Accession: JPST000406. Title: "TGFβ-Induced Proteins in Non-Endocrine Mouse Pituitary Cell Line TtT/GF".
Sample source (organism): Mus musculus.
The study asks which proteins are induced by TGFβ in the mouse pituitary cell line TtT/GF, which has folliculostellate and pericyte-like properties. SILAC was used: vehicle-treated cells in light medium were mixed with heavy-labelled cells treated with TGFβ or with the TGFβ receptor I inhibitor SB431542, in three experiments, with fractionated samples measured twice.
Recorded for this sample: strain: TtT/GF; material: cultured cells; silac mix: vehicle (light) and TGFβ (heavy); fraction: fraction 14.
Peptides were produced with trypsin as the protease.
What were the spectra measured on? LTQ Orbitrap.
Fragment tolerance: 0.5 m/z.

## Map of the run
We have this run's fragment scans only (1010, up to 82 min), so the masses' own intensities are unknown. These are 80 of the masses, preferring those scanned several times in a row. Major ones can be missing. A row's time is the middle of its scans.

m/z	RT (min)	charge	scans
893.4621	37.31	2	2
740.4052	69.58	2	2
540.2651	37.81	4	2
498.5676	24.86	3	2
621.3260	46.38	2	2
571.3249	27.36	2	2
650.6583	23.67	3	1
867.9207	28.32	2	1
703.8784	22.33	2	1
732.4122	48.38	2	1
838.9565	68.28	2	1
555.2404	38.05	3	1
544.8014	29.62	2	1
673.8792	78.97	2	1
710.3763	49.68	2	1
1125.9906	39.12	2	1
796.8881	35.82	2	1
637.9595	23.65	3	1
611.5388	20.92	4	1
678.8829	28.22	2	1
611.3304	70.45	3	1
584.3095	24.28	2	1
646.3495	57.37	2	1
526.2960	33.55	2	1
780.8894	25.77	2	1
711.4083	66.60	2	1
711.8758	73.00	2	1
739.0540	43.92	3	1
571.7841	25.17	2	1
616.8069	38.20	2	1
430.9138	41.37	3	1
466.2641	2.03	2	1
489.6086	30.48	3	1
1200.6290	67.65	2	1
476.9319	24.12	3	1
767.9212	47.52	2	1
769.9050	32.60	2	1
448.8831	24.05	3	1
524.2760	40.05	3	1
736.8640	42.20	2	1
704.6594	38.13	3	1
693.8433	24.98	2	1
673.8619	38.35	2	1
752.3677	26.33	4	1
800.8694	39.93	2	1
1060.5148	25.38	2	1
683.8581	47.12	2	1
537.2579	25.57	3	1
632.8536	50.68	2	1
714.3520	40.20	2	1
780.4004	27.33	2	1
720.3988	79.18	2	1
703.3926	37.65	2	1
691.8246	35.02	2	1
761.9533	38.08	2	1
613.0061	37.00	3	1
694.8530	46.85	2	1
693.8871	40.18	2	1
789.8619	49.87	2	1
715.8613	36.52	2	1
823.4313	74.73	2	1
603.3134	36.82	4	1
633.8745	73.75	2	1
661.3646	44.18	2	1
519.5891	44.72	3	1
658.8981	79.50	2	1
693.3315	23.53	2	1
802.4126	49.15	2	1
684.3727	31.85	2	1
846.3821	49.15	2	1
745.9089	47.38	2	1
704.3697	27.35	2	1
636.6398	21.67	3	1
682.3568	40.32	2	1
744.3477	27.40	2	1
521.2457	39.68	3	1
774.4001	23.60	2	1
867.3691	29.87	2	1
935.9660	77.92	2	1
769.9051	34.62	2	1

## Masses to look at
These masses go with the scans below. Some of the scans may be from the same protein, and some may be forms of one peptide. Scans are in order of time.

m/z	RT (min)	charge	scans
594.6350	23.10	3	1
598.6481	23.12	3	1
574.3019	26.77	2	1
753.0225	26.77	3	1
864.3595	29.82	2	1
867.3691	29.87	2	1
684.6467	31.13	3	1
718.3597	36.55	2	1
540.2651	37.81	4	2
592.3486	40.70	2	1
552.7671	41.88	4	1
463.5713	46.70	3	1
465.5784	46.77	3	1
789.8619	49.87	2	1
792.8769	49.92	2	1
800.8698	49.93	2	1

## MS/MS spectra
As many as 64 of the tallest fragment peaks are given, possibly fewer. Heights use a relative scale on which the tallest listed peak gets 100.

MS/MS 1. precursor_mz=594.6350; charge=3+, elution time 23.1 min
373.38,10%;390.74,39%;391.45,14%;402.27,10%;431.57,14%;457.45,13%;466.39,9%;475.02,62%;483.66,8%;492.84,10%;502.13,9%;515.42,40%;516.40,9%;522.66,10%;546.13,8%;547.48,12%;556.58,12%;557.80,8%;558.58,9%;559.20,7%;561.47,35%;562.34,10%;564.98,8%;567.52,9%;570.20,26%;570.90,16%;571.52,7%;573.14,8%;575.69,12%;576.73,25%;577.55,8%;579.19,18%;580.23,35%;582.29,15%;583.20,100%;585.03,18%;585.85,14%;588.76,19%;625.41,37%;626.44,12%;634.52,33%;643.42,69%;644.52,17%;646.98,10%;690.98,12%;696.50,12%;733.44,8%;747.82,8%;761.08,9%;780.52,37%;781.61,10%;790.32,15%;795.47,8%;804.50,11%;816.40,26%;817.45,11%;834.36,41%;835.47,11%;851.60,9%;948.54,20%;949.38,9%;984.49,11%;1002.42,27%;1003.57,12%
Assignment: SREESSGTPAHQLNLR (confident)
Source protein: Fermitin family homolog 2 (Fermt2, Q8CIB5)
Fragment ions:
- y6++, 390.74
- y3, 402.27
- b9++, 466.39
- y8++, 475.02
- y4, 515.42
- y4 13C, 516.40
- b11-H2O++, 561.47
- b11++, 570.20
- y5-H2O or b12-H2O++, 625.41
- b12++, 634.52
- y5, 643.42
- y5 13C, 644.52
- b13++, 690.98
- b14++, 747.82
- y6, 780.52
- y6 13C, 781.61
- b15-H2O++, 795.47
- b15++, 804.50
- b8-H2O, 816.40
- b8-H2O 13C, 817.45
- b8, 834.36
- b8 13C, 835.47
- y7, 851.60
- y8, 948.54
- y8 13C, 949.38
- b10-H2O, 984.49
- b10, 1002.42
- b10 13C, 1003.57

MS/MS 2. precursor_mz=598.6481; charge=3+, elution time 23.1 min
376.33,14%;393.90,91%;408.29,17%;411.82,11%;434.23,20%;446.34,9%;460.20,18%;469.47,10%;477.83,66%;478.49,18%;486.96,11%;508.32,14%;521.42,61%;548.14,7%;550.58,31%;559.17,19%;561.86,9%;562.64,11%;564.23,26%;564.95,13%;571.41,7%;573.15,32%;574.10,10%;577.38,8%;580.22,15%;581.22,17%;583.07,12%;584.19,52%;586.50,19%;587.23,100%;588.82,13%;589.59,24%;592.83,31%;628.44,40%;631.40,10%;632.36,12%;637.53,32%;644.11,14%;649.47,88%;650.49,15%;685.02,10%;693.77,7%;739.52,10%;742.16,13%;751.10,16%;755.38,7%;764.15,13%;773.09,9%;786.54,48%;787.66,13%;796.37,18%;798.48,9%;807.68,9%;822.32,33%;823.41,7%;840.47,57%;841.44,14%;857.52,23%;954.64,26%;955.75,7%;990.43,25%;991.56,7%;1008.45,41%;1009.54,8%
Assignment: SR(+6)EESSGTPAHQLNLR(+6) (confident)
Source protein: Fermitin family homolog 2 (Fermt2, Q8CIB5)
Fragment ions:
- y6++, 393.90
- y3, 408.29
- b9++, 469.47
- y8++, 477.83
- b4, 508.32
- y4, 521.42
- b11++, 573.15
- prec-H2O+++, 592.83
- b12-H2O++, 628.44
- b12++, 637.53
- y12++, 644.11
- y5, 649.47
- y5 13C, 650.49
- b13-H2O++, 685.02
- b13++, 693.77
- b14++, 751.10
- y14++, 773.09
- y6, 786.54
- y6 13C, 787.66
- b15-H2O++, 798.48
- b15++, 807.68
- b8, 840.47
- b8 13C, 841.44
- y7, 857.52
- y8, 954.64
- y8 13C, 955.75
- b10, 1008.45
- b10 13C, 1009.54

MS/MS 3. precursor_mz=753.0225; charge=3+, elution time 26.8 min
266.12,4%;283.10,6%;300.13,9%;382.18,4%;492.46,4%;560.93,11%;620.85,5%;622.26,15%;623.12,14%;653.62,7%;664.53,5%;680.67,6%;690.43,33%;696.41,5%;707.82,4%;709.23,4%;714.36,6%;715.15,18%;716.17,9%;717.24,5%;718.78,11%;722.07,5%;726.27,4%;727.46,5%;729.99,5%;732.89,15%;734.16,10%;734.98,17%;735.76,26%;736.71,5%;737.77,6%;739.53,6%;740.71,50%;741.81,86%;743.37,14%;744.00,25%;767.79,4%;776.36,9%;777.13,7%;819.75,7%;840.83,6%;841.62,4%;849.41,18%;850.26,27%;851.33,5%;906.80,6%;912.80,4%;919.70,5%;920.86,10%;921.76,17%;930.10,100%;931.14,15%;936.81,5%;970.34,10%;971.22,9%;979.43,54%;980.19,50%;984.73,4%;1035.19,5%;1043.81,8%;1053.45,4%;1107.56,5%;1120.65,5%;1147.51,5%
Assignment: NGQVC(cam)FSTQDHK(+6)PC(cam)NPVEK(+6) (confident)
Source protein: Protein phosphatase 1B (Ppm1b, P36993)
Fragment ions:
- b3-NH3, 283.10
- b3, 300.13
- b4-NH3, 382.18
- y8++, 492.46
- y9++, 560.93
- y18+++, 715.15
- y12++, 732.89
- y13++ or b7-NH3, 776.36
- y7, 849.41
- y14++, 850.26
- y15++, 930.10
- y16++, 979.43
- y17++, 1043.81
- y9, 1120.65

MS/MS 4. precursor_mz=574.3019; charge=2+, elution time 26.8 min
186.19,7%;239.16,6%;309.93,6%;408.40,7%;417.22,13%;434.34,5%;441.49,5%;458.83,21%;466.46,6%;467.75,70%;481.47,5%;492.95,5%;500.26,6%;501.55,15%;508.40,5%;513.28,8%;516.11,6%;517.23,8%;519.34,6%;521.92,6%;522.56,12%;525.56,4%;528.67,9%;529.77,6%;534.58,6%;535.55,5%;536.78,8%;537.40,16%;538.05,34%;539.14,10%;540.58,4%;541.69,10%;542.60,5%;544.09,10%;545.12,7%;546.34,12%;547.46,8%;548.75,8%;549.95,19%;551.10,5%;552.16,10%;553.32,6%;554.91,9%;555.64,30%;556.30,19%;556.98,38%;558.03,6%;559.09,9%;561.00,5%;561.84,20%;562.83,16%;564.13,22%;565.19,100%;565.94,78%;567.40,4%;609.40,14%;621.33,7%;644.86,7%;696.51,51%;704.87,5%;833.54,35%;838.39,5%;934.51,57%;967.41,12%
Assignment: NVTHSWIER(+6) (confident)
Source protein: La-related protein 7 (Larp7, Q05CL8)
Fragment ions:
- a2, 186.19
- y6++, 417.22
- b4-H2O, 434.34
- y7-H2O++, 458.83
- y7++, 467.75
- prec-H2O++, 565.19
- y4, 609.40
- y5, 696.51
- y6, 833.54
- b7, 838.39
- y7, 934.51
- b8, 967.41

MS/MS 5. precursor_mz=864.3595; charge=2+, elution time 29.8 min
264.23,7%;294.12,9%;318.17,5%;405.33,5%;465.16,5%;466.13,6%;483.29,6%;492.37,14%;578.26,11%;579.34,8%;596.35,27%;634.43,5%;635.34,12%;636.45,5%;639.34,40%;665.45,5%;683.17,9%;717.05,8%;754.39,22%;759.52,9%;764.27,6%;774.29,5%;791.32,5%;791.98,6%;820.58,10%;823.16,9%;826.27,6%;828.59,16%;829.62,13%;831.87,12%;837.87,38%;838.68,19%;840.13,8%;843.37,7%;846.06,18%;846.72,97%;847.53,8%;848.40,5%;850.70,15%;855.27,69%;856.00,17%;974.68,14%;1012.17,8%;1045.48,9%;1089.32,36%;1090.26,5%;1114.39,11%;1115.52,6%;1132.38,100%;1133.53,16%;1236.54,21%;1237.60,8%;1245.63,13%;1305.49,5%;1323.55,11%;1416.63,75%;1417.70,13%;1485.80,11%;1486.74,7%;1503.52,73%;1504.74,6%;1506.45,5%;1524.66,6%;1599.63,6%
Assignment: SHSGNISC(cam)MDFSSNGK (confident)
Source protein: Transducin beta-like protein 2 (Tbl2, Q9R099)
Fragment ions:
- b3-H2O, 294.12
- y3, 318.17
- y4, 405.33
- b5-H2O, 465.16
- b5-NH3, 466.13
- b5, 483.29
- y5, 492.37
- b6-H2O, 578.26
- b6, 596.35
- y6, 639.34
- b7-H2O, 665.45
- b7, 683.17
- y7, 754.39
- b15++, 791.32
- b8-NH3, 826.27
- b8, 843.37
- prec-H2O++, 855.27
- b9, 974.68
- y9, 1045.48
- b10, 1089.32
- b10 13C, 1090.26
- y10-H2O, 1114.39
- y10, 1132.38
- y10 13C, 1133.53
- b11, 1236.54
- b11 13C, 1237.60
- y11, 1245.63
- b12-H2O, 1305.49
- b12, 1323.55
- y13, 1416.63
- y13 13C, 1417.70
- y14-H2O, 1485.80
- y14, 1503.52
- b14-H2O, 1506.45
- b14, 1524.66

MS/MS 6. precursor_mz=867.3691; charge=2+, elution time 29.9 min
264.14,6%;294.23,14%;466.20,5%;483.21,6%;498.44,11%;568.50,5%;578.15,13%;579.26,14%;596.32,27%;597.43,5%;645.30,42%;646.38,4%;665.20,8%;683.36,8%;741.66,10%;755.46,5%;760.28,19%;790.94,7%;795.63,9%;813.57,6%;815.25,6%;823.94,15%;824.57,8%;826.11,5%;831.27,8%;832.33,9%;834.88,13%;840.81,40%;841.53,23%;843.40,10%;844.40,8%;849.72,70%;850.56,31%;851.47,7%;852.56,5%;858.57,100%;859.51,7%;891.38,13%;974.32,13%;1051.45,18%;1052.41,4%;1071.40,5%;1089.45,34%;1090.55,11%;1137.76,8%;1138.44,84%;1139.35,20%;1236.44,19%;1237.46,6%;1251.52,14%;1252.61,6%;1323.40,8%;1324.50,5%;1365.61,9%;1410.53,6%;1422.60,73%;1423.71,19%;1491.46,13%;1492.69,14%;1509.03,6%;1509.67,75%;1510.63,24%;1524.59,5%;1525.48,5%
Compared with scan 5, this peptide measures about 6.02 Da heavier. Shared peaks include that scan's b5, b6, b8, b9, b10, b11, b12 and b14. Moved by the same mass: scan 5's y5 to 498.44, y6 to 645.30, y7 to 760.28, y9 to 1051.45, y10 to 1138.44.
Assignment: SHSGNISC(cam)MDFSSNGK(+6) (confident)
Source protein: Transducin beta-like protein 2 (Tbl2, Q9R099)
Fragment ions:
- b3-H2O, 294.23
- b5-NH3, 466.20
- b5, 483.21
- y5, 498.44
- b6-H2O, 578.15
- b6-NH3, 579.26
- b6, 596.32
- b6 13C, 597.43
- y6, 645.30
- y6 13C, 646.38
- b7-H2O, 665.20
- y14++, 755.46
- y7, 760.28
- y15++, 823.94
- b8, 843.40
- prec-H2O++, 858.57
- y8, 891.38
- b9, 974.32
- y9, 1051.45
- y9 13C, 1052.41
- b10-H2O, 1071.40
- b10, 1089.45
- b10 13C, 1090.55
- y10, 1138.44
- y10 13C, 1139.35
- b11, 1236.44
- b11 13C, 1237.46
- y11, 1251.52
- y11 13C, 1252.61
- b12, 1323.40
- b12 13C, 1324.50
- y12, 1365.61
- b13, 1410.53
- y13, 1422.60
- y13 13C, 1423.71
- y14-NH3, 1492.69
- y14, 1509.67
- y14 13C, 1510.63
- b14, 1524.59
- b14 13C, 1525.48

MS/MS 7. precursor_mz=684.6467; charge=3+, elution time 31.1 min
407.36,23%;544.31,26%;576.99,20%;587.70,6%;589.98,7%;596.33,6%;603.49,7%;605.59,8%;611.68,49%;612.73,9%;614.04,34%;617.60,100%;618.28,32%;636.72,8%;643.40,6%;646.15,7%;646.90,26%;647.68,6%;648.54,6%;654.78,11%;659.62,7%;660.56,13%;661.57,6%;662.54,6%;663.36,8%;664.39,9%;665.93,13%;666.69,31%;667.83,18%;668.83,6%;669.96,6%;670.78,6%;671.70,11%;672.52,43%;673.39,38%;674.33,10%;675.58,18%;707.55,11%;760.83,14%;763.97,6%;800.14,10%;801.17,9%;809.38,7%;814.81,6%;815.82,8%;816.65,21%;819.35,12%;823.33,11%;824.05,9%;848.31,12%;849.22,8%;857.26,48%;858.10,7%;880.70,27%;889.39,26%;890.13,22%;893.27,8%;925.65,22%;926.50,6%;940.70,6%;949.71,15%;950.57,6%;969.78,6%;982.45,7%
Assignment: NC(cam)EQC(cam)K(+6)PFYFQHPER(+6) (confident)
Source protein: Laminin subunit beta-1 (Lamb1, P02469)
Fragment ions:
- y3, 407.36
- y4, 544.31
- y9++, 614.04
- b9++, 617.60
- y14+++, 646.90
- y5, 672.52
- y11++, 760.83
- b6-NH3, 809.38
- y6, 819.35
- b12++, 823.33
- y13++, 889.39
- y14++, 969.78
- y7, 982.45

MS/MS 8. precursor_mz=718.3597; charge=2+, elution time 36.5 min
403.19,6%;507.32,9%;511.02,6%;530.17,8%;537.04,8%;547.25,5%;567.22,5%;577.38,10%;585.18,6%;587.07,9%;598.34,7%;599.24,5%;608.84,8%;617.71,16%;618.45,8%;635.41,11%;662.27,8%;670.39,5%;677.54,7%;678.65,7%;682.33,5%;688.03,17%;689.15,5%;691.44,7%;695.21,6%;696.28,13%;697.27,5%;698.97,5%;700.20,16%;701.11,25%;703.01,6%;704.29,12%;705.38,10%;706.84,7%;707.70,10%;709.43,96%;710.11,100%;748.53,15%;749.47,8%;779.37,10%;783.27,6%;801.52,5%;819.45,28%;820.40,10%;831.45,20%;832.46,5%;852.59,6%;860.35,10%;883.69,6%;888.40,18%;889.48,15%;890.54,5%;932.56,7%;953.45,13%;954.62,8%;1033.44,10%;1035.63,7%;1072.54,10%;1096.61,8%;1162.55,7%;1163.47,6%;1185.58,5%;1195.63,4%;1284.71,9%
Assignment: C(cam)LETLAIQC(cam)GHK(+6) (confident)
Source protein: Rho GTPase-activating protein 45 (Arhgap45, Q3TBD2)
Fragment ions:
- b3, 403.19
- y4, 507.32
- y5-NH3, 618.45
- y5, 635.41
- b6-H2O, 670.39
- prec-H2O++, 709.43
- y6, 748.53
- y6 13C, 749.47
- b7, 801.52
- y7, 819.45
- y7 13C, 820.40
- y8, 932.56
- y9, 1033.44
- b9-NH3, 1072.54
- y10, 1162.55
- y10 13C, 1163.47

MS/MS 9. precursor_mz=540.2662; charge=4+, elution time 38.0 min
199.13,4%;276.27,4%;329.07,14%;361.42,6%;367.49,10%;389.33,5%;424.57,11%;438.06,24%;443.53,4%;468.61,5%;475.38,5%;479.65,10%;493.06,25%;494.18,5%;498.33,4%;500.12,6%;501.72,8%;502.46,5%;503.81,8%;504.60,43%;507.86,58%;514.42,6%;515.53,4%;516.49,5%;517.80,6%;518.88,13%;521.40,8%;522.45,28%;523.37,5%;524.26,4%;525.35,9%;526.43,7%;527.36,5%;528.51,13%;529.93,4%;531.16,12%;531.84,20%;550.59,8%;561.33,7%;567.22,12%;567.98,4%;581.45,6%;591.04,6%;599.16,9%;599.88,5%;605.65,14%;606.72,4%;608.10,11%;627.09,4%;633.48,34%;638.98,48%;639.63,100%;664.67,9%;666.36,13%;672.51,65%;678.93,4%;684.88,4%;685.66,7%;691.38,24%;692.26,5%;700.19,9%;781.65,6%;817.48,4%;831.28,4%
Assignment: SGVTDHYALDDHHALHLTR (confident)
Source protein: Methylcrotonoyl-CoA carboxylase beta chain, mitochondrial (Mccc2, Q3ULD5)
Fragment ions:
- y2, 276.27
- y9+++, 367.49
- y3, 389.33
- y7++, 424.57
- b12+++, 438.06
- y8++, 493.06
- y14+++, 567.22
- y15+++, 605.65
- y10++, 608.10
- y16+++, 638.98
- y5, 639.63
- y11++, 664.67
- y12++, 700.19
- b8, 831.28

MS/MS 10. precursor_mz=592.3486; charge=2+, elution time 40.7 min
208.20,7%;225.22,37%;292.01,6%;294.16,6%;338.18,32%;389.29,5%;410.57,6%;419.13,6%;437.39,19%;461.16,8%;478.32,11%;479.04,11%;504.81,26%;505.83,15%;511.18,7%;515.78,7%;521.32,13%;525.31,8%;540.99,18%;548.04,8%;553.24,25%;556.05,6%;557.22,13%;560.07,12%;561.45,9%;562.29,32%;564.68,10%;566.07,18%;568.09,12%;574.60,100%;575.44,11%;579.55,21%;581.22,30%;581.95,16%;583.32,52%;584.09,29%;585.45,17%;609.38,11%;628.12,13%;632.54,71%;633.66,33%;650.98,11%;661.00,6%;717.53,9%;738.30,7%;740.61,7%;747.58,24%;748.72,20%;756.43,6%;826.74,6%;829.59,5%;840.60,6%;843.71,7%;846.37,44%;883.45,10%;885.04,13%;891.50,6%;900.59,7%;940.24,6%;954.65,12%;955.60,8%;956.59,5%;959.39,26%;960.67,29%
Assignment: SHLVDPQILR(+6) (confident)
Source protein: Inactive tyrosine-protein kinase PEAK1 (Peak1, Q69Z38)
Fragment ions:
- b2-NH3, 208.20
- b2, 225.22
- b3, 338.18
- b4, 437.39
- prec-H2O++, 583.32
- y5, 632.54
- y5 13C, 633.66
- y6, 747.58
- y7-NH3, 829.59

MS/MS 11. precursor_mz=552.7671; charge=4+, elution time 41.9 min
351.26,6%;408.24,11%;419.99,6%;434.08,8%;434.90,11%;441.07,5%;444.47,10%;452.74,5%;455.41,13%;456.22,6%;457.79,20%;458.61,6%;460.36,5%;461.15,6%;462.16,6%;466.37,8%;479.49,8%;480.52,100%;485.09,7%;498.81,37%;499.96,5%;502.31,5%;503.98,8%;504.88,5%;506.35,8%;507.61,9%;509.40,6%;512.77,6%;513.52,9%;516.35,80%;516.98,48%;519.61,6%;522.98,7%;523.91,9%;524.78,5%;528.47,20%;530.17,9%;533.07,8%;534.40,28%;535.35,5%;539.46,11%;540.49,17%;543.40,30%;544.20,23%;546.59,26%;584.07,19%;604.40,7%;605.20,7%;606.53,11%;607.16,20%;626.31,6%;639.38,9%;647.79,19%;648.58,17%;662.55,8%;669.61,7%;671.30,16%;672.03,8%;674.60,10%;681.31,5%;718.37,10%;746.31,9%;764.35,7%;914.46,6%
Assignment: DAHHYGWEVAQPVQHNWK(+6) (confident)
Source protein: Thioredoxin reductase 2, mitochondrial (Txnrd2, Q9JLT4)
Fragment ions:
- b7++, 434.08
- y7++, 457.79
- b4, 461.15
- b8++, 498.81
- b9-H2O++, 539.46
- b10++, 584.07
- y10++, 607.16
- b11++, 647.79
- y11++, 671.30
- b6, 681.31
- y5, 718.37
- b13++, 746.31
- y12++, 764.35
- y7, 914.46

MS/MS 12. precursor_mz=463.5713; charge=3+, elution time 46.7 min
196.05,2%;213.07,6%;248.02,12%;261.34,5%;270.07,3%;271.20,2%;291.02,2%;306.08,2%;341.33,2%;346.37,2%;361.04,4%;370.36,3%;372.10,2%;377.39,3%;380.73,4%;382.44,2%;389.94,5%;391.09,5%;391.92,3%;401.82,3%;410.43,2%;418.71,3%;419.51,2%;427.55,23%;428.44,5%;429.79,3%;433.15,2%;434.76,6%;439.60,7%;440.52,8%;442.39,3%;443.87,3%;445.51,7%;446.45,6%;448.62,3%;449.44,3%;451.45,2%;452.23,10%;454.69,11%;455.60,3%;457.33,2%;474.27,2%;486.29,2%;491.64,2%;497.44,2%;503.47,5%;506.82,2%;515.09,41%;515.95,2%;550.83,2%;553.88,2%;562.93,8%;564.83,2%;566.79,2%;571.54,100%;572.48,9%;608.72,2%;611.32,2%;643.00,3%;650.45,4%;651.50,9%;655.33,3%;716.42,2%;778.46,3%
Assignment: SC(cam)LLHQFIENK (confident)
Source protein: Ras-related protein Rab-4B (Rab4b, Q91ZR1)
Fragment ions:
- b2, 248.02
- b4, 474.27
- y8++, 515.09
- y9++, 571.54
- b5, 611.32
- y5, 650.45
- y10++, 651.50
- y6, 778.46

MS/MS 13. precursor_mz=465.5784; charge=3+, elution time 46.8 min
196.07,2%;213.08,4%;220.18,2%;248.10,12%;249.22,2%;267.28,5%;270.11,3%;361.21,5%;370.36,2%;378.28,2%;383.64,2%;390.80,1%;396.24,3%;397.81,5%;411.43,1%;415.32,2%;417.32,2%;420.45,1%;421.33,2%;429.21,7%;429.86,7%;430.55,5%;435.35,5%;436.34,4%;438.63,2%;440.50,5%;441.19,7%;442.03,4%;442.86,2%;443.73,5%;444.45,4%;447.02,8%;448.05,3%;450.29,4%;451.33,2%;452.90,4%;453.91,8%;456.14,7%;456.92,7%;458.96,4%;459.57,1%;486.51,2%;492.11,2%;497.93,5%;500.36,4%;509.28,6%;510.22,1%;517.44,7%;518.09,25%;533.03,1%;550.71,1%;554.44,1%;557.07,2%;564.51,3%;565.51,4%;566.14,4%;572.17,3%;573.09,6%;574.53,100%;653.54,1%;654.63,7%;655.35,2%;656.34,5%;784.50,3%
Relative to scan 12, this peptide measures about 6.02 Da heavier. Recurring here: that scan's b2. Shifted by that mass, divided by the ion's charge: that scan's y5 to 656.34, y6 to 784.50, y8++ to 518.09, y9++ to 574.53.
Assignment: SC(cam)LLHQFIENK(+6) (confident)
Source protein: Ras-related protein Rab-4B (Rab4b, Q91ZR1)
Fragment ions:
- b2, 248.10
- y2, 267.28
- b3, 361.21
- y3, 396.24
- y8++, 518.09
- y9++, 574.53
- y5, 656.34
- y6, 784.50

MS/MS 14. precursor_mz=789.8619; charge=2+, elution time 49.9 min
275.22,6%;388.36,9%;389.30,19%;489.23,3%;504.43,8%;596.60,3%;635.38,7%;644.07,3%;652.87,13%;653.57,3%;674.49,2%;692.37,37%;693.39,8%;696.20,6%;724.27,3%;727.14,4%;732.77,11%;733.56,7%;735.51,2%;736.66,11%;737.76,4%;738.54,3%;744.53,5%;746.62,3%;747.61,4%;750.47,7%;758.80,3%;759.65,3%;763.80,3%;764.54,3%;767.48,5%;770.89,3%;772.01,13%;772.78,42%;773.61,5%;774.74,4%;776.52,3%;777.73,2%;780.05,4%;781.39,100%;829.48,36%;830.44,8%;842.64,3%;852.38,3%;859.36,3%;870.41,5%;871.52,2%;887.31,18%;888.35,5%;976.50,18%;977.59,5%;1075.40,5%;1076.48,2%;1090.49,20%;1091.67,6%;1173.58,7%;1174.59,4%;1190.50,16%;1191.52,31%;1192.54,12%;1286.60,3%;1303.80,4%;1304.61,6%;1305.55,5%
Assignment: NC(cam)LTNFHGMDLTR (confident)
Source protein: Small ribosomal subunit protein eS1 (Rps3a, P97351)
Fragment ions:
- b2, 275.22
- b3, 388.36
- y3, 389.30
- b4, 489.23
- y4, 504.43
- y5, 635.38
- y11++, 652.87
- y6-H2O, 674.49
- y6, 692.37
- y6 13C, 693.39
- y12++, 732.77
- b6, 750.47
- y7, 829.48
- y7 13C, 830.44
- b7-NH3, 870.41
- b7-NH3 13C, 871.52
- b7, 887.31
- b7 13C, 888.35
- y8, 976.50
- y8 13C, 977.59
- b9, 1075.40
- b9 13C, 1076.48
- y9, 1090.49
- y9 13C, 1091.67
- b10, 1190.50
- y10, 1191.52
- y10 13C, 1192.54
- y11, 1304.61
- y11 13C, 1305.55

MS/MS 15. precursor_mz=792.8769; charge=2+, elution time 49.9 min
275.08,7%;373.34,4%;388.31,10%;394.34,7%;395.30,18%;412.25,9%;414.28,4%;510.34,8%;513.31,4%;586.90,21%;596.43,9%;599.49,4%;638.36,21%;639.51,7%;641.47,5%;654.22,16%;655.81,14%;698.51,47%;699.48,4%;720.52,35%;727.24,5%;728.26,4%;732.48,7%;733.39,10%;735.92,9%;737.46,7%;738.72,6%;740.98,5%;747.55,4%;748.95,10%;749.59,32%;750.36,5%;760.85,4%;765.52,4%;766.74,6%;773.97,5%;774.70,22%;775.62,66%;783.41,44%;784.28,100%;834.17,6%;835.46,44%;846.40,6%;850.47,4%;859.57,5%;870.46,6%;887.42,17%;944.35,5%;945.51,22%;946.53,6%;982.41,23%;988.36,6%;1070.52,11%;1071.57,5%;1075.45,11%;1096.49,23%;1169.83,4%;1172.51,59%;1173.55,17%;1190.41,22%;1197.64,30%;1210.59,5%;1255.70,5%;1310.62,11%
Compared with scan 14, the neutral mass is about 6.03 Da heavier. The peaks in common include scan 14's b2, b3, b6, b7, b9 and b10. Moved by the same mass: that scan's y3 to 395.30, y4 to 510.34, y5 to 641.47, y6 to 698.51, y7 to 835.46.
Assignment: NC(cam)LTNFHGMDLTR(+6) (probable)
Source protein: Small ribosomal subunit protein eS1 (Rps3a, P97351)
Fragment ions:
- b2, 275.08
- b3, 388.31
- y3, 395.30
- y4, 510.34
- y10++, 599.49
- y5, 641.47
- y11++, 655.81
- y6, 698.51
- y6 13C, 699.48
- b6-H2O, 732.48
- b6-NH3, 733.39
- y12++, 735.92
- b6, 750.36
- prec-H2O++, 784.28
- y7, 835.46
- b7-NH3, 870.46
- b7, 887.42
- b8, 944.35
- y8, 982.41
- b9, 1075.45
- y9, 1096.49
- b10-H2O, 1172.51
- b10-H2O 13C, 1173.55
- b10, 1190.41
- y10, 1197.64
- y11, 1310.62

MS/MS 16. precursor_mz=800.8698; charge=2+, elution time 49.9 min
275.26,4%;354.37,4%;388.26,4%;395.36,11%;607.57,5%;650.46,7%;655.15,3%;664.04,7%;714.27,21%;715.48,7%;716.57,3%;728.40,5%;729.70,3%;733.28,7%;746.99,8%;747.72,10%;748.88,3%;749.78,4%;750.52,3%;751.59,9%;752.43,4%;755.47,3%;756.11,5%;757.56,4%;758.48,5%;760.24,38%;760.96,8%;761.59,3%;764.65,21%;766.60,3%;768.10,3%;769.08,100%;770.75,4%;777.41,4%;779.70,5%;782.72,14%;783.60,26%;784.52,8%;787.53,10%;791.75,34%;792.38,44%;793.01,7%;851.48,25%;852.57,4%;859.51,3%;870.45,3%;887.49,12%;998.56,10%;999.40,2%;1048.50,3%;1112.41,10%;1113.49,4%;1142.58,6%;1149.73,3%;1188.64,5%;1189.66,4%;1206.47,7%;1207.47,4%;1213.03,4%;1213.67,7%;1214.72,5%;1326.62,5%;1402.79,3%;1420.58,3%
Compared with scan 15, the neutral mass is about 15.99 Da heavier. Recurring here: that scan's b2, b3, b6, b7 and y3. Shifted by that mass: that scan's b10 to 1206.47, y6 to 714.27, y7 to 851.48, y8 to 998.56, y9 to 1112.41.
Assignment: NC(cam)LTNFHGM(ox)DLTR(+6) (confident)
Source protein: Small ribosomal subunit protein eS1 (Rps3a, P97351)
Fragment ions:
- b2, 275.26
- b3, 388.26
- y3, 395.36
- y11++, 664.04
- y6, 714.27
- b6-NH3, 733.28
- b6, 750.52
- prec-H2O++, 791.75
- y7, 851.48
- y7 13C, 852.57
- a7, 859.51
- b7-NH3, 870.45
- b7, 887.49
- y8, 998.56
- y8 13C, 999.40
- y9, 1112.41
- y9 13C, 1113.49
- b10-H2O, 1188.64
- b10-H2O 13C, 1189.66
- b10, 1206.47
- b10 13C, 1207.47
- y10, 1213.67
- y10 13C, 1214.72
- b12-H2O, 1402.79
- b12, 1420.58

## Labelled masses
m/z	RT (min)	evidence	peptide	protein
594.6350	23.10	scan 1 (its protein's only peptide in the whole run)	SREESSGTPAHQLNLR	Fermt2 (rests on one peptide)
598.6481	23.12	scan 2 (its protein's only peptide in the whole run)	SR(+6)EESSGTPAHQLNLR(+6)	Fermt2 (rests on one peptide)
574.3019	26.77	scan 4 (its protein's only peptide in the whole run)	NVTHSWIER(+6)	Larp7 (rests on one peptide)
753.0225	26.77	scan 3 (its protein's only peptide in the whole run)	NGQVC(cam)FSTQDHK(+6)PC(cam)NPVEK(+6)	Ppm1b (rests on one peptide)
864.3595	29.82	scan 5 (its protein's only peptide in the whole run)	SHSGNISC(cam)MDFSSNGK	Tbl2 (rests on one peptide)
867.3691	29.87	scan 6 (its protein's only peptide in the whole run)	SHSGNISC(cam)MDFSSNGK(+6)	Tbl2 (rests on one peptide)
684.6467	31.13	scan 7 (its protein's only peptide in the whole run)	NC(cam)EQC(cam)K(+6)PFYFQHPER(+6)	Lamb1 (rests on one peptide)
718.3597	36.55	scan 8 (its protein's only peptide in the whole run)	C(cam)LETLAIQC(cam)GHK(+6)	Arhgap45 (rests on one peptide)
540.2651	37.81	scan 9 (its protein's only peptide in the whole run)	SGVTDHYALDDHHALHLTR	Mccc2 (rests on one peptide)
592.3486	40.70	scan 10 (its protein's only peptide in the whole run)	SHLVDPQILR(+6)	Peak1 (rests on one peptide)
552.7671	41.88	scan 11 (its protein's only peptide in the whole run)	DAHHYGWEVAQPVQHNWK(+6)	Txnrd2 (rests on one peptide)
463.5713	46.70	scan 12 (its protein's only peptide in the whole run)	SC(cam)LLHQFIENK	Rab4b (rests on one peptide)
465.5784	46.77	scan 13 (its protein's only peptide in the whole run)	SC(cam)LLHQFIENK(+6)	Rab4b (rests on one peptide)
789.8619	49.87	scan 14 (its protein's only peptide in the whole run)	NC(cam)LTNFHGMDLTR	Rps3a (rests on one peptide)
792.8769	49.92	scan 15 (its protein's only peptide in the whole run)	NC(cam)LTNFHGMDLTR(+6)	Rps3a (rests on one peptide)
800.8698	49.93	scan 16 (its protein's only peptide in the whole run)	NC(cam)LTNFHGM(ox)DLTR(+6)	Rps3a (rests on one peptide)